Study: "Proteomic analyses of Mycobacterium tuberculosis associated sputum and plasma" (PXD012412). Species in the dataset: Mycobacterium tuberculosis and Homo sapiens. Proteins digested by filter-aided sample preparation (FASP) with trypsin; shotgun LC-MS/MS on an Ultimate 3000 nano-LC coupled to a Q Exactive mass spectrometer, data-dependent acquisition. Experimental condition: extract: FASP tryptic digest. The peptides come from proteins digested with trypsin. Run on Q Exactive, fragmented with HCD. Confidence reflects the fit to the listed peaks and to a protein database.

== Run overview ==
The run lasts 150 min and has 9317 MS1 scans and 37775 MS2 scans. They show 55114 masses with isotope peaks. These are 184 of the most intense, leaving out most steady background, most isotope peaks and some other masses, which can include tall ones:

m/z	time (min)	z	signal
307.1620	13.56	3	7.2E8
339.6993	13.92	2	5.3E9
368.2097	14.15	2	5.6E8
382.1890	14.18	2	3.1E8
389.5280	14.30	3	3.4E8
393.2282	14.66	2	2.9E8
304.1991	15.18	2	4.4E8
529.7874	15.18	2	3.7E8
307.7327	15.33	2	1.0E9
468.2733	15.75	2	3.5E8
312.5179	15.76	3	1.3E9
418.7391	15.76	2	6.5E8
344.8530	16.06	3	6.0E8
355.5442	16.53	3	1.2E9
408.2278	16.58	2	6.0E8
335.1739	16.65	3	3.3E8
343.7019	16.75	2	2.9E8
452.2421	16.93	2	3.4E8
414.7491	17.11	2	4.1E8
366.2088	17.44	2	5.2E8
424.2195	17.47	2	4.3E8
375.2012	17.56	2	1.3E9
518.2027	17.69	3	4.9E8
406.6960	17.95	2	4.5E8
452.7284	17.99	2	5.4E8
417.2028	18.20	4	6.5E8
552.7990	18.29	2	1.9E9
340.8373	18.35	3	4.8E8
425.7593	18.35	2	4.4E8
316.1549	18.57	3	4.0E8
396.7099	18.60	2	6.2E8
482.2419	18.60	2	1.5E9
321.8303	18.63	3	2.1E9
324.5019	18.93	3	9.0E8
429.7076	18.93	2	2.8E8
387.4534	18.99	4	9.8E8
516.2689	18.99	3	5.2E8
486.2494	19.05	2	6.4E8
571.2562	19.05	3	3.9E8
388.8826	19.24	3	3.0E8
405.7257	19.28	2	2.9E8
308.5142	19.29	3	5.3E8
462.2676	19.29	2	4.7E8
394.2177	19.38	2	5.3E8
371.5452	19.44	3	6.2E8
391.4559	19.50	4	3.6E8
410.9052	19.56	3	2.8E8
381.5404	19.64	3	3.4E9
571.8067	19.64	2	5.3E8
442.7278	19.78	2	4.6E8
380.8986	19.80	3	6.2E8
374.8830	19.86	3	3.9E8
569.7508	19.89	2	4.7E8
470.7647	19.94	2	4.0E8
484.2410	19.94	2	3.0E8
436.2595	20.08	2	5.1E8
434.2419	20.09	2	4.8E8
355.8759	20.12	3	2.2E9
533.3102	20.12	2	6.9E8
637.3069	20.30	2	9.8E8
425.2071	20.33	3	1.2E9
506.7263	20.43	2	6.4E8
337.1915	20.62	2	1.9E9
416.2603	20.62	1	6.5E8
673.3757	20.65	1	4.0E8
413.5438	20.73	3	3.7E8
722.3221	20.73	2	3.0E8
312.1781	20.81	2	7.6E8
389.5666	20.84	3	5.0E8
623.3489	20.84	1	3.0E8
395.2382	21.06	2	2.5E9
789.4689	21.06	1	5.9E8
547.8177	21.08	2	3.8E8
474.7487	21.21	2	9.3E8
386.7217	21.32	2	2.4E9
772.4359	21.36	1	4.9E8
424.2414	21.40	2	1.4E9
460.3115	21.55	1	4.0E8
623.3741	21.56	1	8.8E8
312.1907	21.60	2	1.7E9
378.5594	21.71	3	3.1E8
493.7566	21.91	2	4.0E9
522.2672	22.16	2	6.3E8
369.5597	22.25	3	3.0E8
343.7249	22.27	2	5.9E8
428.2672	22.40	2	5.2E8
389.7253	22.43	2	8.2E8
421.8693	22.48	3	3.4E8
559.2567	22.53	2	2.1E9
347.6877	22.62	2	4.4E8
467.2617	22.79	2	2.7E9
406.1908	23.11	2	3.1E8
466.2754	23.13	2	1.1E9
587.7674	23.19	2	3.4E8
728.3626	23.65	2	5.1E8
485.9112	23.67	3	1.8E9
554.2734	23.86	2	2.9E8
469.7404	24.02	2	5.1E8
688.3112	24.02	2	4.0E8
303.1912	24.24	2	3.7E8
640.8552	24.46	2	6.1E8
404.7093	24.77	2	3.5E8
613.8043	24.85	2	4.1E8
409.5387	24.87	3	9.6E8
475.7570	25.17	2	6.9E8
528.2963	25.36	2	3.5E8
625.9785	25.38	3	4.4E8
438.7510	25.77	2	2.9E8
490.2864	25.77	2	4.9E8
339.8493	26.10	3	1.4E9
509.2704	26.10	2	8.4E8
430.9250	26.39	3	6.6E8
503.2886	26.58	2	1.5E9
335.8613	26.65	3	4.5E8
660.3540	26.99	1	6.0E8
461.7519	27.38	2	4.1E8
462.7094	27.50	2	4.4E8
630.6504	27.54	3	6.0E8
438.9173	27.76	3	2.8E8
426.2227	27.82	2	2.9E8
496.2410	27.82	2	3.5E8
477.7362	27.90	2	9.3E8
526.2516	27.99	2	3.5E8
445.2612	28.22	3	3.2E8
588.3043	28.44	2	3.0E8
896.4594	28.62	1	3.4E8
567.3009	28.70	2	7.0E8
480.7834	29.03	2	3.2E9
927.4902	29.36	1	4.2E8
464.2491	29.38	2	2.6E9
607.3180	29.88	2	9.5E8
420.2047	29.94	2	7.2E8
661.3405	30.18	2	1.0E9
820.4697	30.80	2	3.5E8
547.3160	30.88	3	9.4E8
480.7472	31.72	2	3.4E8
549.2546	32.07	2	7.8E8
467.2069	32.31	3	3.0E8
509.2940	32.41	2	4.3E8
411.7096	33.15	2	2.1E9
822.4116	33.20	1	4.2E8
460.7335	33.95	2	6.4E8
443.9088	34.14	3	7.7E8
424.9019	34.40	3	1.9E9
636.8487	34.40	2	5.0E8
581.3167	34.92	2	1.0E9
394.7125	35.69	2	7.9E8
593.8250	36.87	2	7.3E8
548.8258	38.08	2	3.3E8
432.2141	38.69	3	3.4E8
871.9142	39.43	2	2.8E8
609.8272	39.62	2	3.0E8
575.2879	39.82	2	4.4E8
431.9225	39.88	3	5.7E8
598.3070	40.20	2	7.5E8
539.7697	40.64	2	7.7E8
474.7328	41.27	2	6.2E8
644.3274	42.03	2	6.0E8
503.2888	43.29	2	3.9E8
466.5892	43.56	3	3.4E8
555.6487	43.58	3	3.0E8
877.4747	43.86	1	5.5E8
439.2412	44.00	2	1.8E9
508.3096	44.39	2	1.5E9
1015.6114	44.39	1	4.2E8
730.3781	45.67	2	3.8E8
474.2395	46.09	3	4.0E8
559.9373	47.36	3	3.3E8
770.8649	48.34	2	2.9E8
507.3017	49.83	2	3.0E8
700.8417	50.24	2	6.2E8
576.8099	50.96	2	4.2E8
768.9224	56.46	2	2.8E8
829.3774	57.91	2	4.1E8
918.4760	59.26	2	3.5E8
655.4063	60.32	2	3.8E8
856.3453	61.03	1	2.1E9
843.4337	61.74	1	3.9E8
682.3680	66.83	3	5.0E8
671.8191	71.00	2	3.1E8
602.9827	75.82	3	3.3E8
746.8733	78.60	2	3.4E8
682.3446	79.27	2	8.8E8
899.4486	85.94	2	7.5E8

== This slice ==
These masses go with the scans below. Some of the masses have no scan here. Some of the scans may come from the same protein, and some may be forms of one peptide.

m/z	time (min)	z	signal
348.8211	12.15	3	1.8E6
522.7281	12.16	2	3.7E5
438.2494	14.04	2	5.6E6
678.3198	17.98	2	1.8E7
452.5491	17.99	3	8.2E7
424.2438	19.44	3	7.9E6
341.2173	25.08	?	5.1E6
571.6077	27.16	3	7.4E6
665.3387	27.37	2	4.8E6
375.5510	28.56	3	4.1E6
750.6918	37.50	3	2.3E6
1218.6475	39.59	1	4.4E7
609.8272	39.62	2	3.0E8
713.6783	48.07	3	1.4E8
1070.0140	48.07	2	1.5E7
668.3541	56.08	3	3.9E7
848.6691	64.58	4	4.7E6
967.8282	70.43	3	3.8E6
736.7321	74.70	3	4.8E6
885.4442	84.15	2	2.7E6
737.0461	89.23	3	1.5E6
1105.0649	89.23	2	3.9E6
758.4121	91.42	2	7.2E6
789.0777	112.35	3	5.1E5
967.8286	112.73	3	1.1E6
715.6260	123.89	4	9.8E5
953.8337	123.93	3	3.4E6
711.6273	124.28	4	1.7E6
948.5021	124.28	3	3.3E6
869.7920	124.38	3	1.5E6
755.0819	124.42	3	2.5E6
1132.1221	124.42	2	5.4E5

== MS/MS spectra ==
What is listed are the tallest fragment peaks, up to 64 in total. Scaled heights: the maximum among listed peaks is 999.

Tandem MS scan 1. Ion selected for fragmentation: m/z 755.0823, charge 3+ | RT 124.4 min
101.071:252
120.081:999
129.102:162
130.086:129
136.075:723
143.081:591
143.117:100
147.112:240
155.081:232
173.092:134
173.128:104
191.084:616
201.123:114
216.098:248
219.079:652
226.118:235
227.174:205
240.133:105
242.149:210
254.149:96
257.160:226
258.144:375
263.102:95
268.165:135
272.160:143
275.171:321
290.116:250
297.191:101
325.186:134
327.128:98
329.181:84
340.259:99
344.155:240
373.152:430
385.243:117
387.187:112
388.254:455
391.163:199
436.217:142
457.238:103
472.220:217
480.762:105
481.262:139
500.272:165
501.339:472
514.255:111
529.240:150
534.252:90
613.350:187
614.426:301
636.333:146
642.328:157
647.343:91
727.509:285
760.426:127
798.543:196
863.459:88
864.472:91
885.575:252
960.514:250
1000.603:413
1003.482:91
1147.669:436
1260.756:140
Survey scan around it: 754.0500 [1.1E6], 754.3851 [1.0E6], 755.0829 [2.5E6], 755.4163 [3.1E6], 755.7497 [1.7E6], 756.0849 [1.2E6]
Proposed sequence: SMATVGLSQQLFDSALLLLQK
Confidence in the match: 0.99
Next best: none close
Fragment matches:
- 101.07: immonium Q
- 120.08: immonium F
- 129.10: y1-18
- 130.09: y1-17
- 147.11: y1
- 155.08: int AT-18
- 173.09: int AT
- 173.13: int TV-28
- 191.08: a2
- 201.12: int TV
- 216.10: int SQ
- 219.08: b2
- 227.17: int LL
- 242.15: int QL
- 254.15: int ATV-18
- 257.16: y2-18
- 258.14: y2-17
- 263.10: int FD
- 272.16: int ATV
- 275.17: y2
- 290.12: b3
- 329.18: int LSQ
- 340.26: int LLL
- 344.16: int SQQ
- 373.15: b4-18
- 385.24: int SALL
- 387.19: int DSAL
- 388.25: y3
- 391.16: b4
- 457.24: int LSQQ
- 472.22: b5-18
- 501.34: y4
- 529.24: b6-18
- 614.43: y5
- 642.33: b7-18
- 727.51: y6
- 798.54: y7
- 885.58: y8
- 1000.60: y9
- 1003.48: b10
- 1147.67: y10
- 1260.76: y11

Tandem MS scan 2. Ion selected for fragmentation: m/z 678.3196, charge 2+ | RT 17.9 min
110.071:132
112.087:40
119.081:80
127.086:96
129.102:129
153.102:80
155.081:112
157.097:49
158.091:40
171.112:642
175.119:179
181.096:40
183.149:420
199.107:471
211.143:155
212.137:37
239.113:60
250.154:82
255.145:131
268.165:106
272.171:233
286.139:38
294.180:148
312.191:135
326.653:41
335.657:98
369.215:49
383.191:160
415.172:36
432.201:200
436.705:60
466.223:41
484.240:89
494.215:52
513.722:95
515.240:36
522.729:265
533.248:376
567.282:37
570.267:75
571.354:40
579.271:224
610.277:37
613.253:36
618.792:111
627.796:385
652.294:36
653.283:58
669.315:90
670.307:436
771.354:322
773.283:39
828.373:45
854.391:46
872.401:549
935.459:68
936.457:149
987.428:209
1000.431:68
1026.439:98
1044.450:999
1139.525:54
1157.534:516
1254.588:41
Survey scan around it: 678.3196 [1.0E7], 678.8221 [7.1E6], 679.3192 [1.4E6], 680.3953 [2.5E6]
Proposed sequence: TPLGDTTHTC[Carbamidomethyl]PR
Confidence in the match: 0.99
Next best: none close
Fragment matches:
- 110.07: immonium H
- 112.09: immonium R-17
- 158.09: y1-17
- 171.11: a2
- 175.12: y1
- 181.10: b2-18
- 183.15: int PL-28
- 199.11: b2
- 211.14: int PL
- 239.11: int TH
- 255.15: y2-17
- 268.17: int PLG
- 272.17: y2
- 286.14: int LGD
- 294.18: b3-18
- 312.19: b3
- 369.22: b4
- 383.19: int PLGD
- 415.17: y3-17
- 432.20: y3
- 436.71: y7^2
- 466.22: b5-18
- 484.24: b5
- 494.22: y8^2
- 513.72: y9-18^2
- 515.24: y4-18
- 522.73: y9^2
- 533.25: y4
- 570.27: y10-18^2
- 579.27: y10^2
- 618.79: y11-18^2
- 627.80: y11^2
- 652.29: y5-18
- 653.28: y5-17
- 669.32: prec-18^2
- 670.31: y5
- 771.35: y6
- 854.39: y7-18
- 872.40: y7
- 987.43: y8
- 1026.44: y9-18
- 1044.45: y9
- 1139.53: y10-18
- 1157.53: y10
- 1254.59: y11

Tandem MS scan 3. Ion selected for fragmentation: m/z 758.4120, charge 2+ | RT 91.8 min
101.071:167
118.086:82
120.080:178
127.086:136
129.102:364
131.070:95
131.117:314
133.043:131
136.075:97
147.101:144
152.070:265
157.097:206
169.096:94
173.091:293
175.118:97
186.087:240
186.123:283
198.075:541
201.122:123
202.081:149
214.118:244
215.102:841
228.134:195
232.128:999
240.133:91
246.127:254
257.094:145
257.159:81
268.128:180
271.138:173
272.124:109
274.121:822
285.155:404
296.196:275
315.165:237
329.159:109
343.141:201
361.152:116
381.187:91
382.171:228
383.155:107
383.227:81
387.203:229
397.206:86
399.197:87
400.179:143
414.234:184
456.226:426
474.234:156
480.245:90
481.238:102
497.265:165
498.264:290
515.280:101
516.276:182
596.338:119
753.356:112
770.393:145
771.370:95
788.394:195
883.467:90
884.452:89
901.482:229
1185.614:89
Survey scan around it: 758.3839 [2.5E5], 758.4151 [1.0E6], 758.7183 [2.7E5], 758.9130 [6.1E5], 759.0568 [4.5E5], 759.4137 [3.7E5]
Proposed sequence: LC[Carbamidomethyl]LSISNLVQGVNV
Confidence in the match: 0.99
Next best: none close
Fragment matches:
- 101.07: immonium Q
- 118.09: y1
- 133.04: immonium C(cam)
- 214.12: y2-18
- 215.10: y2-17
- 232.13: y2
- 246.13: a2
- 271.14: int GVN
- 274.12: b2
- 285.16: int VQG
- 315.17: int ISN
- 343.14: int C[Carbamidomethyl]LS-18
- 361.15: int C[Carbamidomethyl]LS
- 387.20: b3
- 399.20: int QGVN
- 414.23: int SNLV
- 456.23: b4-18
- 474.23: b4
- 516.28: y5
- 770.39: b7-18
- 771.37: b7-17
- 788.39: b7
- 883.47: b8-18
- 884.45: b8-17
- 901.48: b8
- 1185.61: b11

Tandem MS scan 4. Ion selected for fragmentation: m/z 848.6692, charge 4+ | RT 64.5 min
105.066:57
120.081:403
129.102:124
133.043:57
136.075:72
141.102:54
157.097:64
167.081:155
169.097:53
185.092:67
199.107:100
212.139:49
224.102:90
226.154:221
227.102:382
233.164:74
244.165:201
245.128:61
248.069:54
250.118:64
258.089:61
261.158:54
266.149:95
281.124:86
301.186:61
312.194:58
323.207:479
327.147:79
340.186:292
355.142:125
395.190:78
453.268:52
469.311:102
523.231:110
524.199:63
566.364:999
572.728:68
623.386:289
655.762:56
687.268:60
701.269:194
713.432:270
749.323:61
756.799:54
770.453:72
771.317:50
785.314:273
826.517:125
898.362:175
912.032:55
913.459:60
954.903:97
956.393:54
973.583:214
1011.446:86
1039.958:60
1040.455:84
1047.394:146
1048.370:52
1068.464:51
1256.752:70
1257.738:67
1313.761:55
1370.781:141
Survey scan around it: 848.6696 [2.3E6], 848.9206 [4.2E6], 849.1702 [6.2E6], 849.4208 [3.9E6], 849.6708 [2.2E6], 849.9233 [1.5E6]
Proposed sequence: SC[Carbamidomethyl]DKTH[Carbamidomethyl]TC[Carbamidomethyl]PPC[Carbamidomethyl]PAPELLGGPSVFLFPPKPK
Confidence in the match: 0.50
Next best: SC[Carbamidomethyl]D[Carbamidomethyl]KTHTC[Carbamidomethyl]PPC[Carbamidomethyl]PAPELLGGPSVFLFPPKPK - 0.10; SC[Carbamidomethyl]DK[Carbamidomethyl]THTC[Carbamidomethyl]PPC[Carbamidomethyl]PAPELLGGPSVFLFPPKPK - 0.10
The peaks do not settle the modification site.
Fragment matches (top candidate):
- 120.08: immonium F
- 129.10: y1-18
- 133.04: immonium C(cam)
- 141.10: int PA-28
- 157.10: int PS-28
- 167.08: int PS-18
- 169.10: int PA
- 185.09: int PS
- 199.11: int PE-28
- 226.15: y2-18
- 227.10: int PE
- 233.16: int FL-28
- 244.17: y2
- 245.13: int FP
- 248.07: b2
- 258.09: int C[Carbamidomethyl]P
- 261.16: int FL
- 266.15: int PAP
- 323.21: int PPK
- 340.19: int PEL
- 355.14: int C[Carbamidomethyl]PP
- 395.19: int PAPE
- 453.27: int PELL
- 469.31: y4
- 523.23: int PPC[Carbamidomethyl]PA
- 524.20: b8^2
- 566.36: y5
- 572.73: b9^2
- 701.27: b11^2
- 713.43: y6
- 785.31: b13^2
- 826.52: y7
- 898.36: b15^2
- 912.03: y17^2
- 954.90: b16^2
- 973.58: y8
- 1011.45: b17^2
- 1039.96: b18^2
- 1040.46: b18^2 iso1
- 1047.39: b8
- 1068.46: b19^2
- 1313.76: y12
- 1370.78: y13

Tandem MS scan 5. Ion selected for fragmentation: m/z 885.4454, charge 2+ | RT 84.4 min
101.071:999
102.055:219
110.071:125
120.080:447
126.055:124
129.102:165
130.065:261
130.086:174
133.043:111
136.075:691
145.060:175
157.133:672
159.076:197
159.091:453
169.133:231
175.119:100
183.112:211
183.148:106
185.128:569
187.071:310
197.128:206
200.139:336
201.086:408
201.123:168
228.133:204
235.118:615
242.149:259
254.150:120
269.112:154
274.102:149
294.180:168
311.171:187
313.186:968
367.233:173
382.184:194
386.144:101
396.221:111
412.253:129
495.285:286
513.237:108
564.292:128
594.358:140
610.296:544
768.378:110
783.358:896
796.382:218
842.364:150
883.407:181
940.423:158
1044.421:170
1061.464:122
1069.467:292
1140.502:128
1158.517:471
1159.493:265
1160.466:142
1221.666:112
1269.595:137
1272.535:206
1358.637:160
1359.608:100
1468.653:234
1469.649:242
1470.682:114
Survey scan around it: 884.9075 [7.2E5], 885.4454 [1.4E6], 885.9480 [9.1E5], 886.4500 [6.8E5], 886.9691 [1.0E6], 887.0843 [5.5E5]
Proposed sequence: ALQVTVPHFLDWSGEA
Confidence in the match: 0.90
Next best: none close
Fragment matches:
- 101.07: immonium Q
- 102.06: immonium E
- 110.07: immonium H
- 120.08: immonium F
- 157.13: a2
- 159.09: immonium W
- 185.13: b2
- 201.09: y2-18
- 274.10: int SGE
- 313.19: b3
- 382.18: int PHF
- 412.25: b4
- 495.29: b5-18
- 594.36: b6-18
- 610.30: int PHFLD
- 1061.46: y9
- 1140.50: y10-18
- 1158.52: y10
- 1221.67: b11
- 1358.64: y12

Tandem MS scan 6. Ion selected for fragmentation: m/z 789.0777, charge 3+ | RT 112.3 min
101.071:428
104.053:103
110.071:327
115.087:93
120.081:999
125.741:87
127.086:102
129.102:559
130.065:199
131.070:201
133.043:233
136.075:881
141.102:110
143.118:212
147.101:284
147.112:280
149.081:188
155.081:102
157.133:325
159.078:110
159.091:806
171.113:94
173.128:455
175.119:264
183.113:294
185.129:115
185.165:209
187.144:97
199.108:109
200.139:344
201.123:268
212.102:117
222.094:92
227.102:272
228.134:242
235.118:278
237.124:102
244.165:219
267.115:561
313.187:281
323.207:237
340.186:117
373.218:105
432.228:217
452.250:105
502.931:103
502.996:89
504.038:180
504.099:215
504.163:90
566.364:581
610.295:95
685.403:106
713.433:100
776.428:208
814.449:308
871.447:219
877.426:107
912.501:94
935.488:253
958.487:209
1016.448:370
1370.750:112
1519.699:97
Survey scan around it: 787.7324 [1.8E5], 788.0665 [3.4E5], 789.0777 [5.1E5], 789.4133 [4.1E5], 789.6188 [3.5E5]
Proposed sequence: ALQVTVPHFLDWSGEALQPTR
Confidence in the match: 0.90
Next best: none close
Fragment matches:
- 101.07: immonium Q
- 110.07: immonium H
- 120.08: immonium F
- 157.13: a2
- 159.09: immonium W
- 175.12: y1
- 185.13: b2
- 313.19: b3
- 373.22: y3
- 610.30: int PHFLD
- 685.40: y6
- 814.45: y7
- 871.45: y8
- 877.43: y15^2
- 958.49: y9

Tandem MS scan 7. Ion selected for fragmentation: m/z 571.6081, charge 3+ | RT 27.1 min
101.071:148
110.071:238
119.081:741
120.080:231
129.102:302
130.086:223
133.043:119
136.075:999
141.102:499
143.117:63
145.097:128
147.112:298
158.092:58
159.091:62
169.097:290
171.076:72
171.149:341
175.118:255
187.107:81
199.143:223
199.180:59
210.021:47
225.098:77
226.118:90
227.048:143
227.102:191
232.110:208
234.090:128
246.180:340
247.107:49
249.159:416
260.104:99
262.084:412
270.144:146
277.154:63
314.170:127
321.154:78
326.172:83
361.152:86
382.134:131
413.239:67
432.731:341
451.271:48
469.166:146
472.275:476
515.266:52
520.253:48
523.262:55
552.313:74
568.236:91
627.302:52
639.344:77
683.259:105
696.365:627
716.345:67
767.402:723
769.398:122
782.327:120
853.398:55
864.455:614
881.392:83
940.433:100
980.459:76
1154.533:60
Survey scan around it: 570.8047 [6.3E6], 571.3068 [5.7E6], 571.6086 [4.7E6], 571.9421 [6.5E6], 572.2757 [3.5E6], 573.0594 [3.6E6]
Proposed sequence: TC[Carbamidomethyl]VVVDVSHEDPEVK
Confidence in the match: 0.99
Next best: none close
Fragment matches:
- 110.07: immonium H
- 129.10: y1-18
- 130.09: y1-17
- 133.04: immonium C(cam)
- 147.11: y1
- 234.09: a2
- 246.18: y2
- 262.08: b2
- 314.17: int VVD
- 326.17: int PEV
- 361.15: b3
- 382.13: int HED
- 413.24: int VVVD
- 469.17: int SHED
- 472.28: y4
- 520.25: y9^2
- 627.30: y11^2
- 716.35: y6
- 853.40: y7
- 940.43: y8
- 1154.53: y10

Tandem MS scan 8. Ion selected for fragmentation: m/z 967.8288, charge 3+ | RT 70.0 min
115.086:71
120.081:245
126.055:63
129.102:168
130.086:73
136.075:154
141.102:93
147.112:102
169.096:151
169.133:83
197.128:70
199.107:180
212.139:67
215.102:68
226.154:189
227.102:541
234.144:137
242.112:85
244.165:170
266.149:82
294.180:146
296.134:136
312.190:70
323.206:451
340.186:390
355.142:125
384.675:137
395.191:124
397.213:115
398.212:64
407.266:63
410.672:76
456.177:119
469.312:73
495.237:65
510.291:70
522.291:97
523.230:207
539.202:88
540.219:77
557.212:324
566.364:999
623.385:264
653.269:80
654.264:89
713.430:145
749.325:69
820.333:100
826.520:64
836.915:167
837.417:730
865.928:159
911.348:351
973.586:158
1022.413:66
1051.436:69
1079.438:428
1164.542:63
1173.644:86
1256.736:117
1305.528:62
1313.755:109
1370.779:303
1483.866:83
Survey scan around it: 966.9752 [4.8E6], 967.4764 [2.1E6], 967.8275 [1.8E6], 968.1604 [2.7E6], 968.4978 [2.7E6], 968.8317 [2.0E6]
Proposed sequence: TH[Carbamidomethyl]TC[Carbamidomethyl]PPC[Carbamidomethyl]PAPELLGGPSVFLFPPKPK
Confidence in the match: 0.55
Next best: [Carbamidomethyl]-THTC[Carbamidomethyl]PPC[Carbamidomethyl]PAPELLGGPSVFLFPPKPK - 0.15
The peaks do not settle the modification site.
Fragment matches (top candidate):
- 120.08: immonium F
- 129.10: y1-18
- 130.09: y1-17
- 141.10: int PA-28
- 147.11: y1
- 169.10: int PA
- 199.11: int PE-28
- 226.15: y2-18
- 227.10: int PE
- 242.11: int GPS
- 244.17: y2
- 266.15: int PAP
- 296.13: b2
- 323.21: int PPK
- 340.19: int PEL
- 355.14: int C[Carbamidomethyl]PP
- 395.19: int PAPE
- 456.18: b7^2
- 469.31: y4
- 510.29: int PELLG
- 523.23: int PPC[Carbamidomethyl]PA
- 539.20: b4-18
- 540.22: b9^2
- 557.21: b4
- 566.36: y5
- 653.27: b11^2
- 654.26: b5
- 713.43: y6
- 826.52: y7
- 911.35: b7
- 973.59: y8
- 1051.44: a9
- 1079.44: b9
- 1256.74: y11
- 1305.53: b11
- 1313.76: y12
- 1370.78: y13
- 1483.87: y14

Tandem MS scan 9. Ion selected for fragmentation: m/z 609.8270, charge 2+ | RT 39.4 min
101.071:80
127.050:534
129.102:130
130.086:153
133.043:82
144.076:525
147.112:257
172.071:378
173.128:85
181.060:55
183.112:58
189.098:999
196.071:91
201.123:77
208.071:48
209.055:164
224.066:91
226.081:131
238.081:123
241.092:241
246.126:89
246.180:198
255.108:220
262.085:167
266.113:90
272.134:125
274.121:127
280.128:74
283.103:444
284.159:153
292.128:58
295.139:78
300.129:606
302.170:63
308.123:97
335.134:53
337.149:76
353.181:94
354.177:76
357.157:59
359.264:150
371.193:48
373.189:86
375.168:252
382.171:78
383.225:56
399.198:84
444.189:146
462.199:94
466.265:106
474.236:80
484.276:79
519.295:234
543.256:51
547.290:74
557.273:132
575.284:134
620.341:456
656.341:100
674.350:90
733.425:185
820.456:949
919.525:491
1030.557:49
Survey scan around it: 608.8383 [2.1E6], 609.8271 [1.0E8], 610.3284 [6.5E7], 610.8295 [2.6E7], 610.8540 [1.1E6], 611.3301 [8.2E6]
Proposed sequence: [Carbamidomethyl]-NQVSLTC[Carbamidomethyl]LVK
Confidence in the match: 0.85
Next best: none close
Fragment matches:
- 101.07: immonium Q
- 129.10: y1-18
- 130.09: y1-17
- 133.04: immonium C(cam)
- 144.08: a1
- 147.11: y1
- 172.07: b1
- 173.13: int SL-28
- 183.11: int SL-18
- 201.12: int SL
- 246.13: int C[Carbamidomethyl]L-28
- 246.18: y2
- 262.09: int TC[Carbamidomethyl]
- 272.13: a2
- 274.12: int C[Carbamidomethyl]L
- 283.10: b2-17
- 284.16: int SLT-18
- 300.13: b2
- 302.17: int SLT
- 357.16: int LTC[Carbamidomethyl]-18
- 359.26: y3
- 373.19: int C[Carbamidomethyl]LV
- 375.17: int LTC[Carbamidomethyl]
- 382.17: b3-17
- 399.20: b3
- 462.20: int SLTC[Carbamidomethyl]
- 474.24: int TC[Carbamidomethyl]LV
- 519.30: y4
- 620.34: y5
- 733.43: y6
- 820.46: y7
- 919.53: y8
- 1030.56: y9-17

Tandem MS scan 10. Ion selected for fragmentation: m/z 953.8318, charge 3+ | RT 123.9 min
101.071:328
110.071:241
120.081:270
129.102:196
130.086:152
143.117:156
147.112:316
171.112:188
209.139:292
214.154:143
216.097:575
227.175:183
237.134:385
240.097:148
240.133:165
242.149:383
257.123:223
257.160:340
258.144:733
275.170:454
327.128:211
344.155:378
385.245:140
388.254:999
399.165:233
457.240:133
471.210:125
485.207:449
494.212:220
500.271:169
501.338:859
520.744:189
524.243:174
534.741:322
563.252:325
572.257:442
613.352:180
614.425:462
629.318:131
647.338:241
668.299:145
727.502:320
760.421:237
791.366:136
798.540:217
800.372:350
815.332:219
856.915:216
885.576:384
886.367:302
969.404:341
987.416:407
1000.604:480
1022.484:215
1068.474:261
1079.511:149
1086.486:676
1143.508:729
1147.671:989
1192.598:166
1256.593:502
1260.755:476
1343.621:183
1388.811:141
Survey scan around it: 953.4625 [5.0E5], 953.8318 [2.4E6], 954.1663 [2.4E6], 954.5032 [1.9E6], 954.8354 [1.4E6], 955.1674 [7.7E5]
Against scan 1, this peptide measures about 596.25 Da heavier. Shared peaks include scan 1's y4, y5, y6, y7, y8, y9, y10 and y11. Moved by the same mass: scan 1's b2 to 815.33 (b8 here), b3 to 886.37 (b9 here), b4 to 987.42 (b10 here).
Proposed sequence: HVGTEGSM[Oxidation]ATVGLSQQLFDSALLLLQK
Confidence in the match: 0.99
Next best: none close
Fragment matches:
- 101.07: immonium Q
- 110.07: immonium H
- 120.08: immonium F
- 129.10: y1-18
- 130.09: y1-17
- 143.12: int GL-28
- 147.11: y1
- 171.11: int GL
- 209.14: a2
- 214.15: int QL-28
- 216.10: int SQ
- 227.18: int LL
- 237.13: b2
- 242.15: int QL
- 257.12: int QQ
- 257.16: y2-18
- 258.14: y2-17
- 275.17: y2
- 344.16: int SQQ
- 385.25: int SALL
- 388.25: y3
- 399.17: b8-18^2
- 457.24: int LSQQ
- 485.21: b10-18^2
- 494.21: b10^2
- 501.34: y4
- 524.24: b5
- 534.74: b11-18^2
- 563.25: b6-18
- 572.26: b12^2
- 614.43: y5
- 668.30: b7
- 727.50: y6
- 791.37: b16-18^2
- 798.54: y7
- 800.37: b16^2
- 815.33: b8
- 856.92: b17^2
- 885.58: y8
- 886.37: b9
- 969.40: b10-18
- 987.42: b10
- 1000.60: y9
- 1022.48: b11-64
- 1068.47: b11-18
- 1079.51: b12-64
- 1086.49: b11
- 1143.51: b12
- 1147.67: y10
- 1192.60: b13-64
- 1256.59: b13
- 1260.76: y11
- 1343.62: b14
- 1388.81: y12

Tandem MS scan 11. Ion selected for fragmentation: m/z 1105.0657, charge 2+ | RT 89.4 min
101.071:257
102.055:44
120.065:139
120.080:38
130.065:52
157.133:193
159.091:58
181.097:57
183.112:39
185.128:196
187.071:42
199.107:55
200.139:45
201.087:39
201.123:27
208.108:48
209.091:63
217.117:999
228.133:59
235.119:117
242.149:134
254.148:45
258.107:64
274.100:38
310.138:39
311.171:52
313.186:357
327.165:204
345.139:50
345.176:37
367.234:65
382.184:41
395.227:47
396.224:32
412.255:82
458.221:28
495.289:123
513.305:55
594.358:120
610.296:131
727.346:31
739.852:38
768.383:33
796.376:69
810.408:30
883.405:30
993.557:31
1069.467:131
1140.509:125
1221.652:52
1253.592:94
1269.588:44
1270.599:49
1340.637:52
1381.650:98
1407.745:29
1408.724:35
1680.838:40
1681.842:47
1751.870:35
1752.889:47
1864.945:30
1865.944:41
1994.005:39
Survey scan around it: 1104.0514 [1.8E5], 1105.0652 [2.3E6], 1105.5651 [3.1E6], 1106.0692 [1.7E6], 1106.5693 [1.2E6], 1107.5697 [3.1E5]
Against scan 6, the neutral mass is about 156.09 Da lighter. Recurring here: scan 6's b2 and b3. Moved by the same mass: that scan's y3 to 217.12 (y2 here).
Proposed sequence: ALQVTVPHFLDWSGEALQPT
Confidence in the match: 0.99
Next best: none close
Fragment matches:
- 101.07: immonium Q
- 102.06: y1-18
- 120.07: y1
- 120.08: immonium F
- 157.13: a2
- 159.09: immonium W
- 183.11: int VT-18
- 185.13: b2
- 187.07: int GE
- 199.11: y2-18
- 200.14: int QV-28
- 201.09: int EA
- 201.12: int VT
- 217.12: y2
- 228.13: int QV
- 235.12: int PH
- 242.15: int LQ
- 258.11: int GEA
- 274.10: int SGE
- 313.19: b3
- 327.17: y3-18
- 345.14: int SGEA
- 345.18: y3
- 382.18: int PHF
- 395.23: b4-17
- 412.26: b4
- 495.29: b5-18
- 513.31: b5
- 594.36: b6-18
- 610.30: int PHFLD
- 796.38: int PHFLDW
- 993.56: b9
- 1221.65: b11
- 1407.75: b12
- 1680.84: b15
- 1681.84: b15 iso1
- 1751.87: b16
- 1864.95: b17
- 1865.94: b17 iso1

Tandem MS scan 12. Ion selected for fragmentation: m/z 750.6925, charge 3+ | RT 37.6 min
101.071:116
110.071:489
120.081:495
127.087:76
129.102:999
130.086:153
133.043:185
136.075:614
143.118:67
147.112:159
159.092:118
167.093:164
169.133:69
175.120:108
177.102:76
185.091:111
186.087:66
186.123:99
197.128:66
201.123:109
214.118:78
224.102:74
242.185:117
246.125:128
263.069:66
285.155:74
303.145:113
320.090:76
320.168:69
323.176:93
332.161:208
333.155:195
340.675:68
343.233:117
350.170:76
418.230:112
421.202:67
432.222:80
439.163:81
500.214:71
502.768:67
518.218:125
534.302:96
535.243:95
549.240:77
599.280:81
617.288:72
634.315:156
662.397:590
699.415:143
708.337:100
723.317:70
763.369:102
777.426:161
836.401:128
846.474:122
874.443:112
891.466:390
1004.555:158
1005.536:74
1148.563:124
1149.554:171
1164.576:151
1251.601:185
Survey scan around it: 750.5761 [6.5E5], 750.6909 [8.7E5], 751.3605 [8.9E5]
Proposed sequence: LKDM[Oxidation]GFQYSC[Carbamidomethyl]INDYRPVK
Confidence in the match: 0.99
Next best: none close
Fragment matches:
- 101.07: immonium Q
- 120.08: immonium F
- 129.10: y1-18
- 130.09: y1-17
- 133.04: immonium C(cam)
- 136.08: immonium Y
- 147.11: y1
- 242.19: b2
- 320.09: int DM[Oxidation]G
- 333.16: int GFQ
- 343.23: y3
- 549.24: int NDYR
- 662.40: y5
- 708.34: b6
- 777.43: y6
- 836.40: b7
- 874.44: y7-17
- 891.47: y7
- 1004.56: y8
- 1164.58: y9
- 1251.60: y10

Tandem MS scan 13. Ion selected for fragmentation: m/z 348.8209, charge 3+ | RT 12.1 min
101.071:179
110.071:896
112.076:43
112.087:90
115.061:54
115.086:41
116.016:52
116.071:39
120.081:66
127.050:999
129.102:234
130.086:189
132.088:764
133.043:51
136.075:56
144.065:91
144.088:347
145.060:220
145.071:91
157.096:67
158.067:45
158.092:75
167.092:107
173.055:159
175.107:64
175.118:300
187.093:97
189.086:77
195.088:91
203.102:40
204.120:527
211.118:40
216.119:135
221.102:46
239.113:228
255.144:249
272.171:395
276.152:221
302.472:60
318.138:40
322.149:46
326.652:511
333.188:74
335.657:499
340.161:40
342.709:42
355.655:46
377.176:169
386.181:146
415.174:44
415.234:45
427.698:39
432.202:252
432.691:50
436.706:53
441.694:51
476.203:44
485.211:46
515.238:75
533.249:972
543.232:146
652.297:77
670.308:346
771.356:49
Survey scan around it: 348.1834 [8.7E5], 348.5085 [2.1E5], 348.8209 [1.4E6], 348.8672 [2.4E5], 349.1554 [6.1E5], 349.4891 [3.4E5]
Against scan 2, this peptide measures about 311.18 Da lighter. The peaks in common include that scan's y1, y2, y3, y4, y5, y6 and y7^2. Shifted by that mass: that scan's b5 to 173.06 (b2 here).
Proposed sequence: GDTTHTC[Carbamidomethyl]PR
Confidence in the match: 0.99
Next best: none close
Fragment matches:
- 110.07: immonium H
- 112.09: immonium R-17
- 133.04: immonium C(cam)
- 145.06: a2
- 158.09: y1-17
- 173.06: b2
- 175.11: int TT-28
- 175.12: y1
- 203.10: int TT
- 211.12: int TH-28
- 221.10: int TH-18
- 239.11: int TH
- 255.14: y2-17
- 272.17: y2
- 322.15: int TTH-18
- 326.65: y5-18^2
- 335.66: y5^2
- 340.16: int TTH
- 377.18: y6-18^2
- 386.18: y6^2
- 415.17: y3-17
- 427.70: y7-18^2
- 432.20: y3
- 436.71: y7^2
- 485.21: y8-18^2
- 515.24: y4-18
- 533.25: y4
- 652.30: y5-18
- 670.31: y5
- 771.36: y6

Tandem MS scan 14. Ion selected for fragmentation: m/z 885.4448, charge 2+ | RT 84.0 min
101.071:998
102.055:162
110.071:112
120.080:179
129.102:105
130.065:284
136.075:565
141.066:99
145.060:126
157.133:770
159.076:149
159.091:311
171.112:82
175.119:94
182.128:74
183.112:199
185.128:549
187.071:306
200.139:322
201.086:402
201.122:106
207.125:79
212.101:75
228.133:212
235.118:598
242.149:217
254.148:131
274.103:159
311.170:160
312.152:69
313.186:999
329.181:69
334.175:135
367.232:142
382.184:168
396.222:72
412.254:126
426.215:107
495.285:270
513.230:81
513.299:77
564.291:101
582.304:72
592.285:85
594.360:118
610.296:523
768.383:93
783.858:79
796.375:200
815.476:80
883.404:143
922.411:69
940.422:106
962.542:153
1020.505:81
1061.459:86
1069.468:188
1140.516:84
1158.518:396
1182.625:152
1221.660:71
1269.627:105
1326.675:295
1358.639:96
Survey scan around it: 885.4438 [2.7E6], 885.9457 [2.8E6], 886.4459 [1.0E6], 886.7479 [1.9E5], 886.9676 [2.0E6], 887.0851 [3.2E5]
The same precursor as scan 5 and at about the same time. The peaks in common include scan 5's b2, b3, b4, b11, y9, y10 and y12.
Proposed sequence: ALQVTVPHFLDWSGEA
Confidence in the match: 0.90
Next best: none close
Fragment matches:
- 101.07: immonium Q
- 102.06: immonium E
- 110.07: immonium H
- 120.08: immonium F
- 157.13: a2
- 159.09: immonium W
- 185.13: b2
- 201.09: y2-18
- 274.10: int SGE
- 311.17: int QVT-18
- 313.19: b3
- 329.18: int QVT
- 382.18: int PHF
- 412.25: b4
- 495.29: b5-18
- 513.30: b5
- 594.36: b6-18
- 610.30: int PHFLD
- 796.38: int PHFLDW
- 1061.46: y9
- 1140.52: y10-18
- 1158.52: y10
- 1221.66: b11
- 1358.64: y12

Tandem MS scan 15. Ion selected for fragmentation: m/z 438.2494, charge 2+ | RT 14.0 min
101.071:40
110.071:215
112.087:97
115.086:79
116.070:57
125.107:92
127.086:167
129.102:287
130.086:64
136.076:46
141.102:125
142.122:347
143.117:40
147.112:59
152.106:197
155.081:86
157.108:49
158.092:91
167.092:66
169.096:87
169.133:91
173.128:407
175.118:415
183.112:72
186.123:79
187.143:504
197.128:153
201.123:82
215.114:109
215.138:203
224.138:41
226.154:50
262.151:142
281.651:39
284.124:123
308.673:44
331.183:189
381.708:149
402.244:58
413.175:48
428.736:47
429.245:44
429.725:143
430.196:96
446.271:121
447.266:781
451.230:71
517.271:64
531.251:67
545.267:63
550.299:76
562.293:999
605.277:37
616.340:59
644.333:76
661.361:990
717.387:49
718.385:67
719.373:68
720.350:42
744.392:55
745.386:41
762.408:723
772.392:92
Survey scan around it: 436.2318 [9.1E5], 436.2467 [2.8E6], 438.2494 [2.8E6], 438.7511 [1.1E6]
Proposed sequence: LTVDK[Carbamidomethyl]SR
Confidence in the match: 0.75
Next best: none close
Fragment matches:
- 112.09: immonium R-17
- 157.11: y1-18
- 158.09: y1-17
- 173.13: int TV-28
- 175.12: y1
- 183.11: int TV-18
- 187.14: a2
- 197.13: b2-18
- 201.12: int TV
- 215.14: b2
- 262.15: y2
- 281.65: y4^2
- 331.18: y5^2
- 381.71: y6^2
- 429.25: prec-18^2
- 447.27: y3
- 545.27: y4-17
- 562.29: y4
- 644.33: y5-17
- 661.36: y5
- 744.39: y6-18
- 745.39: y6-17
- 762.41: y6

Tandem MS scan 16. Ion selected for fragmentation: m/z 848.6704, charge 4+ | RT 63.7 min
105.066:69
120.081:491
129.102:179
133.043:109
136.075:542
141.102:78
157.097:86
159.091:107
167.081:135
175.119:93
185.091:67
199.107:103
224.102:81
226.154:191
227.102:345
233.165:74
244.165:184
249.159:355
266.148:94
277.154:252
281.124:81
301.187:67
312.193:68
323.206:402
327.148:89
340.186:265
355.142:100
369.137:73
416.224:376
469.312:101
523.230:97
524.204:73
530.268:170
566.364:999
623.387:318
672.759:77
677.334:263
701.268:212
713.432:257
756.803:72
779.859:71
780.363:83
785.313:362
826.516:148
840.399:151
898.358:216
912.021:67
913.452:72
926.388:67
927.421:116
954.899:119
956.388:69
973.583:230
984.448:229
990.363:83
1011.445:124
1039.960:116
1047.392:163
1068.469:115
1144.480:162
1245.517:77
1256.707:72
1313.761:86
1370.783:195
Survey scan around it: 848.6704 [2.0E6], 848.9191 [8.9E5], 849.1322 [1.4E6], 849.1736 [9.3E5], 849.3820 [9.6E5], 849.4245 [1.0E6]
Proposed sequence: SC[Carbamidomethyl]DKTH[Carbamidomethyl]TC[Carbamidomethyl]PPC[Carbamidomethyl]PAPELLGGPSVFLFPPKPK
Confidence in the match: 0.25
Next best: SC[Carbamidomethyl]D[Carbamidomethyl]KTHTC[Carbamidomethyl]PPC[Carbamidomethyl]PAPELLGGPSVFLFPPKPK - 0.05; SC[Carbamidomethyl]DK[Carbamidomethyl]THTC[Carbamidomethyl]PPC[Carbamidomethyl]PAPELLGGPSVFLFPPKPK - 0.05
The peaks do not settle the modification site.
Fragment matches (top candidate):
- 120.08: immonium F
- 129.10: y1-18
- 133.04: immonium C(cam)
- 226.15: y2-18
- 244.17: y2
- 266.15: int PAP
- 323.21: int PPK
- 340.19: int PEL
- 355.14: int C[Carbamidomethyl]PP
- 469.31: y4
- 523.23: int PPC[Carbamidomethyl]PA
- 524.20: b8^2
- 566.36: y5
- 701.27: b11^2
- 713.43: y6
- 785.31: b13^2
- 826.52: y7
- 898.36: b15^2
- 912.02: y17^2
- 954.90: b16^2
- 973.58: y8
- 1011.45: b17^2
- 1039.96: b18^2
- 1047.39: b8
- 1068.47: b19^2
- 1313.76: y12
- 1370.78: y13

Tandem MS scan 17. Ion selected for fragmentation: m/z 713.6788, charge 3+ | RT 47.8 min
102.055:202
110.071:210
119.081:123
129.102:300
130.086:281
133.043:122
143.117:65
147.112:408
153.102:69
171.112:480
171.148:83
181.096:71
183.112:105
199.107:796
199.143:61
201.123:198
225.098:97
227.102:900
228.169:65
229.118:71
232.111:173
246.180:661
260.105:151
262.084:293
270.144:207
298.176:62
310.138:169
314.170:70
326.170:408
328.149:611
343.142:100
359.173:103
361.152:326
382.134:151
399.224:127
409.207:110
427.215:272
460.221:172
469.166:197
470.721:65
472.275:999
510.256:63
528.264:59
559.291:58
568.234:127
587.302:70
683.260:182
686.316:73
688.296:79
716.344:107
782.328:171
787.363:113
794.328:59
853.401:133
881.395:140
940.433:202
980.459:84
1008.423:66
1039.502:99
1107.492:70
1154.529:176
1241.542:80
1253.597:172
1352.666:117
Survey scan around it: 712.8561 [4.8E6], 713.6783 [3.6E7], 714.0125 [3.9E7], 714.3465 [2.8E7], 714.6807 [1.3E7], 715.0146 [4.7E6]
Relative to scan 7, this peptide measures about 426.21 Da heavier. Shared peaks include scan 7's y1, y2, y4, y6, y7, y8 and y10. Moved by the same mass: scan 7's b2 to 688.30 (b6 here), b3 to 787.36 (b7 here).
Proposed sequence: TPEVTC[Carbamidomethyl]VVVDVSHEDPEVK
Confidence in the match: 0.99
Next best: none close
Fragment matches:
- 102.06: immonium E
- 110.07: immonium H
- 129.10: y1-18
- 130.09: y1-17
- 133.04: immonium C(cam)
- 147.11: y1
- 171.11: a2
- 171.15: int VV-28
- 181.10: b2-18
- 183.11: int VT-18
- 199.11: b2
- 199.14: int VV
- 201.12: int VT
- 225.10: int SH
- 227.10: int PE
- 228.17: y2-18
- 229.12: int EV
- 232.11: int C[Carbamidomethyl]V-28
- 246.18: y2
- 260.11: int C[Carbamidomethyl]V
- 262.08: int TC[Carbamidomethyl]
- 310.14: b3-18
- 314.17: int VVD
- 326.17: int PEV
- 328.15: b3
- 343.14: int VTC[Carbamidomethyl]-18
- 359.17: int C[Carbamidomethyl]VV
- 361.15: int VTC[Carbamidomethyl]
- 382.13: int HED
- 399.22: a4
- 409.21: b4-18
- 427.22: b4
- 460.22: int VTC[Carbamidomethyl]V
- 469.17: int SHED
- 470.72: y8^2
- 472.28: y4
- 510.26: b5-18
- 528.26: b5
- 587.30: y5
- 686.32: int PEVTC[Carbamidomethyl]V
- 688.30: b6
- 716.34: y6
- 787.36: b7
- 853.40: y7
- 940.43: y8
- 1039.50: y9
- 1154.53: y10
- 1253.60: y11
- 1352.67: y12

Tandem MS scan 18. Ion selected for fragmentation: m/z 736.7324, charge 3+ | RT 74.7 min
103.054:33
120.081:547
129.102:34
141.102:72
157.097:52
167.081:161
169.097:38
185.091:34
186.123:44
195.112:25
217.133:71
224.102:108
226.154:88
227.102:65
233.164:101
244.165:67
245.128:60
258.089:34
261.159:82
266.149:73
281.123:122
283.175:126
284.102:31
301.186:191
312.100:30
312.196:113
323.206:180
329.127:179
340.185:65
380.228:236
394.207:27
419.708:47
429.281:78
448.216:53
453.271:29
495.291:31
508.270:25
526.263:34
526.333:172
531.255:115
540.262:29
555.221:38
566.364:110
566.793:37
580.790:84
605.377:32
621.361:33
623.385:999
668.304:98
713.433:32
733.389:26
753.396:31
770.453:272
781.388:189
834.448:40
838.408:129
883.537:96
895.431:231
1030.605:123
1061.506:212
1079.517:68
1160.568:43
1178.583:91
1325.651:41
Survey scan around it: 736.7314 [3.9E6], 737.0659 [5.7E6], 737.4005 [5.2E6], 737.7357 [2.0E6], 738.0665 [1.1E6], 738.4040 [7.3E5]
Proposed sequence: C[Carbamidomethyl]PAPELLGGPSVFLFPPK[Carbamidomethyl]PK
Confidence in the match: 0.60
Next best: C[Carbamidomethyl]PAPELLGGPSVFLFPPKPK[Carbamidomethyl] - 0.05
The peaks do not settle the modification site.
Fragment matches (top candidate):
- 120.08: immonium F
- 129.10: y1-18
- 141.10: int PA-28
- 157.10: int PS-28
- 167.08: int PS-18
- 169.10: int PA
- 185.09: int PS
- 195.11: int PP
- 217.13: int FP-28
- 226.15: y2-18
- 227.10: int PE
- 233.16: int FL-28
- 244.17: y2
- 245.13: int FP
- 258.09: b2
- 261.16: int FL
- 266.15: int PAP
- 283.18: int PK[Carbamidomethyl]
- 312.20: y5^2
- 329.13: b3
- 340.19: int PEL
- 380.23: int PPK[Carbamidomethyl]
- 429.28: y3
- 453.27: int PELL
- 526.33: y4
- 555.22: b5
- 621.36: int PAPELL
- 623.39: y5
- 668.30: b6
- 753.40: a7
- 770.45: y6
- 781.39: b7
- 838.41: b8
- 883.54: y7
- 895.43: b9
- 1030.61: y8
- 1061.51: b11-18
- 1079.52: b11
- 1160.57: b12-18
- 1178.58: b12
- 1325.65: b13

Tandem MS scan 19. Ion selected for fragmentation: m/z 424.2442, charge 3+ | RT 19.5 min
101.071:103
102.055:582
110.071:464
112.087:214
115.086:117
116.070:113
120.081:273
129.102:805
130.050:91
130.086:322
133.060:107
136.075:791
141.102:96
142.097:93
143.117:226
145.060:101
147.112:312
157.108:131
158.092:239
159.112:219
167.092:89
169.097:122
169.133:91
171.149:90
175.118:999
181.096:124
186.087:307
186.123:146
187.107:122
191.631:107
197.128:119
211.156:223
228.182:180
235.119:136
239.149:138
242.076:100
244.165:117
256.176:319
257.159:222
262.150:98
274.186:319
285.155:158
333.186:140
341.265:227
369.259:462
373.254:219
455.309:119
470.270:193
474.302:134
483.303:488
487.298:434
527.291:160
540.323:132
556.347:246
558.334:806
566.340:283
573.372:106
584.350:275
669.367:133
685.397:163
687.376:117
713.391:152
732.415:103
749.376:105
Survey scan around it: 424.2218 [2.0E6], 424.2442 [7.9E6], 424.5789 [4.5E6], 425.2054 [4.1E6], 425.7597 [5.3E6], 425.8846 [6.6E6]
Proposed sequence: RVLNTEANVVR
Confidence in the match: 0.99
Next best: none close
Fragment matches:
- 102.06: immonium E
- 112.09: immonium R-17
- 120.08: b2-17^2
- 157.11: y1-18
- 158.09: y1-17
- 175.12: y1
- 186.09: int AN
- 228.18: a2
- 239.15: b2-17
- 256.18: b2
- 257.16: y2-17
- 274.19: y2
- 285.16: int ANV
- 341.27: a3
- 369.26: b3
- 373.25: y3
- 455.31: a4
- 470.27: y4-17
- 483.30: b4
- 487.30: y4
- 558.33: y5
- 566.34: b5-18
- 584.35: b5
- 669.37: y6-18
- 685.40: a6
- 687.38: y6
- 713.39: b6

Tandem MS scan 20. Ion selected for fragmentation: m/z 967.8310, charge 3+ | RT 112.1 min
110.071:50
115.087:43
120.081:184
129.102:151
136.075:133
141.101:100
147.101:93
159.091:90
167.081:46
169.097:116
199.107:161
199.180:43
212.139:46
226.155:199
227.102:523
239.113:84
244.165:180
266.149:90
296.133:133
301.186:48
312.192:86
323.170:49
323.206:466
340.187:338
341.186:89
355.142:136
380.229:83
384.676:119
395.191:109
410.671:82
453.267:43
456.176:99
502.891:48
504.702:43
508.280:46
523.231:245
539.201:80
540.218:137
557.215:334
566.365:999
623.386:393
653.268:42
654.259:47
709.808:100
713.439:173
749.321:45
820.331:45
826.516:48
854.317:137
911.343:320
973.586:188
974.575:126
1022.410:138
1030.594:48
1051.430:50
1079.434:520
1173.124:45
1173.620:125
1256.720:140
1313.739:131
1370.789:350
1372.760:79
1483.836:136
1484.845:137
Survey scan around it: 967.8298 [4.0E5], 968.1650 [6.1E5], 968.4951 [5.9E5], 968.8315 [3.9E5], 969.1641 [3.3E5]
Proposed sequence: TH[Carbamidomethyl]TC[Carbamidomethyl]PPC[Carbamidomethyl]PAPELLGGPSVFLFPPKPK
Confidence in the match: 0.65
Next best: [Carbamidomethyl]-THTC[Carbamidomethyl]PPC[Carbamidomethyl]PAPELLGGPSVFLFPPKPK - 0.10
The peaks do not settle the modification site.
Fragment matches (top candidate):
- 110.07: immonium H
- 120.08: immonium F
- 129.10: y1-18
- 141.10: int PA-28
- 169.10: int PA
- 199.11: int PE-28
- 226.16: y2-18
- 227.10: int PE
- 244.17: y2
- 266.15: int PAP
- 296.13: b2
- 323.21: int PPK
- 340.19: int PEL
- 355.14: int C[Carbamidomethyl]PP
- 395.19: int PAPE
- 453.27: int PELL
- 456.18: b7^2
- 504.70: b8^2
- 523.23: int PPC[Carbamidomethyl]PA
- 539.20: b4-18
- 540.22: b9^2
- 557.22: b4
- 566.37: y5
- 653.27: b11^2
- 654.26: b5
- 709.81: b12^2
- 713.44: y6
- 826.52: y7
- 911.34: b7
- 973.59: y8
- 1079.43: b9
- 1173.12: y22^2
- 1256.72: y11
- 1313.74: y12
- 1370.79: y13
- 1483.84: y14
- 1484.85: y14 iso1

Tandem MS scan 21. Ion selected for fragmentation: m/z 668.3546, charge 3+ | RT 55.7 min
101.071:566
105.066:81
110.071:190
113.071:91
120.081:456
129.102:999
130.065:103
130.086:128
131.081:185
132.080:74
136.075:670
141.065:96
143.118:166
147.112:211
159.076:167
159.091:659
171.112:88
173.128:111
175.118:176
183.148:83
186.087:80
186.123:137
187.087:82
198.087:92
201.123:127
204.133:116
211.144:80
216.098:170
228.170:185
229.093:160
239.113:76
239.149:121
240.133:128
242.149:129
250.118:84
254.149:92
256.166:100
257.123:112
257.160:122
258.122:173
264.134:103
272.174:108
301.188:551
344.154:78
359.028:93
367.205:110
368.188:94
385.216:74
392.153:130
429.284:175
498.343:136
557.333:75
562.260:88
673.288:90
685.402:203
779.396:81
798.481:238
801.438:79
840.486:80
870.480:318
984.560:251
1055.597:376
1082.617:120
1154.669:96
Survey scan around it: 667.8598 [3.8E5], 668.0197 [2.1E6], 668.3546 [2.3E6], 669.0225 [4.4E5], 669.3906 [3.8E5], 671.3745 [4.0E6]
Proposed sequence: no reliable match

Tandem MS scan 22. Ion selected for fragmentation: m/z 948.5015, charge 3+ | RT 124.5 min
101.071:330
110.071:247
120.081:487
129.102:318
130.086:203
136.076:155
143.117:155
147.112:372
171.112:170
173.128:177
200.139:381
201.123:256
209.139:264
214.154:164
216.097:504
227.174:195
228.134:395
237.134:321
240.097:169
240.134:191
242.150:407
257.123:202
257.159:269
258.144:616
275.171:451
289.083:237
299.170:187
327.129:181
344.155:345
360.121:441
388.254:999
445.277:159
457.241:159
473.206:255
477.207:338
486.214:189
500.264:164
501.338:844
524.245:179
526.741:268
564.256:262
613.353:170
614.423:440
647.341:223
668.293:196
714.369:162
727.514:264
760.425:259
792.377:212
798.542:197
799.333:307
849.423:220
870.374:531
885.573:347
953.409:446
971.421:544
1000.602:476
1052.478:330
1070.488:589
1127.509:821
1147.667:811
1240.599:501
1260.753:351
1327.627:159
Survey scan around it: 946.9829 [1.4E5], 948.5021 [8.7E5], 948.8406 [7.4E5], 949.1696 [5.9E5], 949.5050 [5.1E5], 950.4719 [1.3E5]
Compared with scan 10, this peptide measures about 15.99 Da lighter. Recurring here: scan 10's y3, y4, y5, y7, y8, y9, y10 and y11. Moved by the same mass, divided by the ion's charge: that scan's b8 to 799.33, b9 to 870.37, b10 to 971.42, b10^2 to 486.21, b11 to 1070.49.
Proposed sequence: HVGTEGSMATVGLSQQLFDSALLLLQK
Confidence in the match: 0.99
Next best: none close
Fragment matches:
- 101.07: immonium Q
- 110.07: immonium H
- 120.08: immonium F
- 129.10: y1-18
- 130.09: y1-17
- 143.12: int GL-28
- 147.11: y1
- 171.11: int GL
- 173.13: int TV-28
- 201.12: int TV
- 209.14: a2
- 214.15: int QL-28
- 216.10: int SQ
- 227.17: int LL
- 237.13: b2
- 242.15: int QL
- 257.12: int QQ
- 257.16: y2-18
- 258.14: y2-17
- 275.17: y2
- 344.16: int SQQ
- 388.25: y3
- 457.24: int LSQQ
- 477.21: b10-18^2
- 486.21: b10^2
- 501.34: y4
- 524.25: b5
- 526.74: b11-18^2
- 564.26: b12^2
- 614.42: y5
- 668.29: b7
- 792.38: b16^2
- 798.54: y7
- 799.33: b8
- 870.37: b9
- 885.57: y8
- 953.41: b10-18
- 971.42: b10
- 1000.60: y9
- 1052.48: b11-18
- 1070.49: b11
- 1127.51: b12
- 1147.67: y10
- 1240.60: b13
- 1260.75: y11
- 1327.63: b14

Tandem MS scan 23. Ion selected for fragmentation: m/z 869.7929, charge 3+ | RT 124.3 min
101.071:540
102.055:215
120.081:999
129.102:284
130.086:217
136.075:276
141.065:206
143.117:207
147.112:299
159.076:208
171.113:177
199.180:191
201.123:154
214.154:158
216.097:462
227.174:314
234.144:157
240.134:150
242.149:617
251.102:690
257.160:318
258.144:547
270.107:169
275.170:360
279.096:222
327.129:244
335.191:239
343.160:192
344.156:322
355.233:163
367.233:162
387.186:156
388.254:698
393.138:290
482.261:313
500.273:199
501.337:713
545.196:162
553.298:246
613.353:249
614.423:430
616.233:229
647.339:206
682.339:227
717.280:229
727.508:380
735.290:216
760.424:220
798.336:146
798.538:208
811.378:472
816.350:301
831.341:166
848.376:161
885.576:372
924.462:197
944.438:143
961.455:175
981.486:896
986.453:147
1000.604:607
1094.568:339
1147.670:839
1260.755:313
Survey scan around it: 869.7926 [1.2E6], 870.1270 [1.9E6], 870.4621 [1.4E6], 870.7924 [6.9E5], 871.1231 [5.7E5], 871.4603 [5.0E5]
Compared with scan 22, the neutral mass is about 236.13 Da lighter. Recurring here: that scan's y3, y4, y5, y7, y8, y9, y10 and y11. Shifted by that mass: scan 22's b10 to 735.29 (b8 here).
Proposed sequence: GTEGSMATVGLSQQLFDSALLLLQK
Confidence in the match: 0.99
Next best: none close
Fragment matches:
- 101.07: immonium Q
- 102.06: immonium E
- 120.08: immonium F
- 129.10: y1-18
- 130.09: y1-17
- 141.07: b2-18
- 143.12: int GL-28
- 147.11: y1
- 159.08: b2
- 171.11: int GL
- 199.18: int LL-28
- 201.12: int TV
- 214.15: int QL-28
- 216.10: int SQ
- 227.17: int LL
- 242.15: int QL
- 257.16: y2-18
- 258.14: y2-17
- 270.11: b3-18
- 275.17: y2
- 327.13: b4-18
- 344.16: int SQQ
- 355.23: int LLQ
- 387.19: int DSAL
- 388.25: y3
- 501.34: y4
- 545.20: b6-18
- 614.42: y5
- 616.23: b7-18
- 717.28: b8-18
- 727.51: y6
- 735.29: b8
- 798.54: y7
- 816.35: b9-18
- 885.58: y8
- 986.45: b11-18
- 1000.60: y9
- 1147.67: y10
- 1260.76: y11

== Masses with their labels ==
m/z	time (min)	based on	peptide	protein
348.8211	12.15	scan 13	GDTTHTC[Carbamidomethyl]PR	IGHG3
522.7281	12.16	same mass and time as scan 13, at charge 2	GDTTHTC[Carbamidomethyl]PR	IGHG3
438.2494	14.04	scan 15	LTVDK[Carbamidomethyl]SR (uncertain)	Immunoglobulin gamma-1 heavy chain (P0DOX5) (or a close relative), if the peptide is right
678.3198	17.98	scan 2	TPLGDTTHTC[Carbamidomethyl]PR	IGHG3
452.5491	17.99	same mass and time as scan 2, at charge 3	TPLGDTTHTC[Carbamidomethyl]PR	IGHG3
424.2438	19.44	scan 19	RVLNTEANVVR	QSOX1
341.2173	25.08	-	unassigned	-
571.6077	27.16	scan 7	TC[Carbamidomethyl]VVVDVSHEDPEVK	Immunoglobulin gamma-1 heavy chain (P0DOX5) (or a close relative)
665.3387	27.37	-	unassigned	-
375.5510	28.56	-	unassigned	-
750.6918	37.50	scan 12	LKDM[Oxidation]GFQYSC[Carbamidomethyl]INDYRPVK	BST1
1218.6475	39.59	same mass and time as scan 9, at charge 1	[Carbamidomethyl]-NQVSLTC[Carbamidomethyl]LVK	Immunoglobulin gamma-1 heavy chain (P0DOX5) (or a close relative)
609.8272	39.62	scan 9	[Carbamidomethyl]-NQVSLTC[Carbamidomethyl]LVK	Immunoglobulin gamma-1 heavy chain (P0DOX5) (or a close relative)
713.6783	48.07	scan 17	TPEVTC[Carbamidomethyl]VVVDVSHEDPEVK	Immunoglobulin gamma-1 heavy chain (P0DOX5) (or a close relative)
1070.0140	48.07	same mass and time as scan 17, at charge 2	TPEVTC[Carbamidomethyl]VVVDVSHEDPEVK	Immunoglobulin gamma-1 heavy chain (P0DOX5) (or a close relative)
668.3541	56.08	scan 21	unassigned	-
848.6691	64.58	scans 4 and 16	SC[Carbamidomethyl]DKTH[Carbamidomethyl]TC[Carbamidomethyl]PPC[Carbamidomethyl]PAPELLGGPSVFLFPPKPK (uncertain)	Immunoglobulin gamma-1 heavy chain (P0DOX5) (or a close relative), if the peptide is right
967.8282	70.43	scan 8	TH[Carbamidomethyl]TC[Carbamidomethyl]PPC[Carbamidomethyl]PAPELLGGPSVFLFPPKPK (uncertain)	Immunoglobulin gamma-1 heavy chain (P0DOX5) (or a close relative), if the peptide is right
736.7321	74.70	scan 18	C[Carbamidomethyl]PAPELLGGPSVFLFPPK[Carbamidomethyl]PK (uncertain)	Immunoglobulin gamma-1 heavy chain (P0DOX5) (or a close relative), if the peptide is right
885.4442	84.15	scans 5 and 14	ALQVTVPHFLDWSGEA	BPIFB2
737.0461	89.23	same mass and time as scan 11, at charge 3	ALQVTVPHFLDWSGEALQPT	BPIFB2
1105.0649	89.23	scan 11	ALQVTVPHFLDWSGEALQPT	BPIFB2
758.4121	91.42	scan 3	LC[Carbamidomethyl]LSISNLVQGVNV	BPIFB2
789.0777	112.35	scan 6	ALQVTVPHFLDWSGEALQPTR	BPIFB2
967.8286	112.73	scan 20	TH[Carbamidomethyl]TC[Carbamidomethyl]PPC[Carbamidomethyl]PAPELLGGPSVFLFPPKPK (uncertain)	Immunoglobulin gamma-1 heavy chain (P0DOX5) (or a close relative), if the peptide is right
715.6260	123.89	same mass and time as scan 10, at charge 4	HVGTEGSM[Oxidation]ATVGLSQQLFDSALLLLQK	BPIFB2
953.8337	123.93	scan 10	HVGTEGSM[Oxidation]ATVGLSQQLFDSALLLLQK	BPIFB2
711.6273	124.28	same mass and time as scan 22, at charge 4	HVGTEGSMATVGLSQQLFDSALLLLQK	BPIFB2
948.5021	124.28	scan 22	HVGTEGSMATVGLSQQLFDSALLLLQK	BPIFB2
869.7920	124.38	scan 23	GTEGSMATVGLSQQLFDSALLLLQK	BPIFB2
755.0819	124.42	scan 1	SMATVGLSQQLFDSALLLLQK	BPIFB2
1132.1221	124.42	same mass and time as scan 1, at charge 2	SMATVGLSQQLFDSALLLLQK	BPIFB2

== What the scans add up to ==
- Scans 1, 3, 5, 6, 10, 11, 14, 22 and 23: 7 peptides of BPI fold-containing family B member 2 (BPIFB2, Q8N4F0). These scans cover residues 48-68, 173-186 and 247-273 of its 458 residues.
- Scans 2 and 13: 2 peptides of Immunoglobulin heavy constant gamma 3 (IGHG3, P01860). These scans cover residues 102-113 of its 446 residues.
- Scans 7, 9 and 17: 3 peptides of Immunoglobulin gamma-1 heavy chain (P0DOX5). These scans cover residues 258-276 and 363-372 of its 449 residues. Each could also come from a close relative. Scans 4, 8, 15, 16, 18 and 20 may belong here too.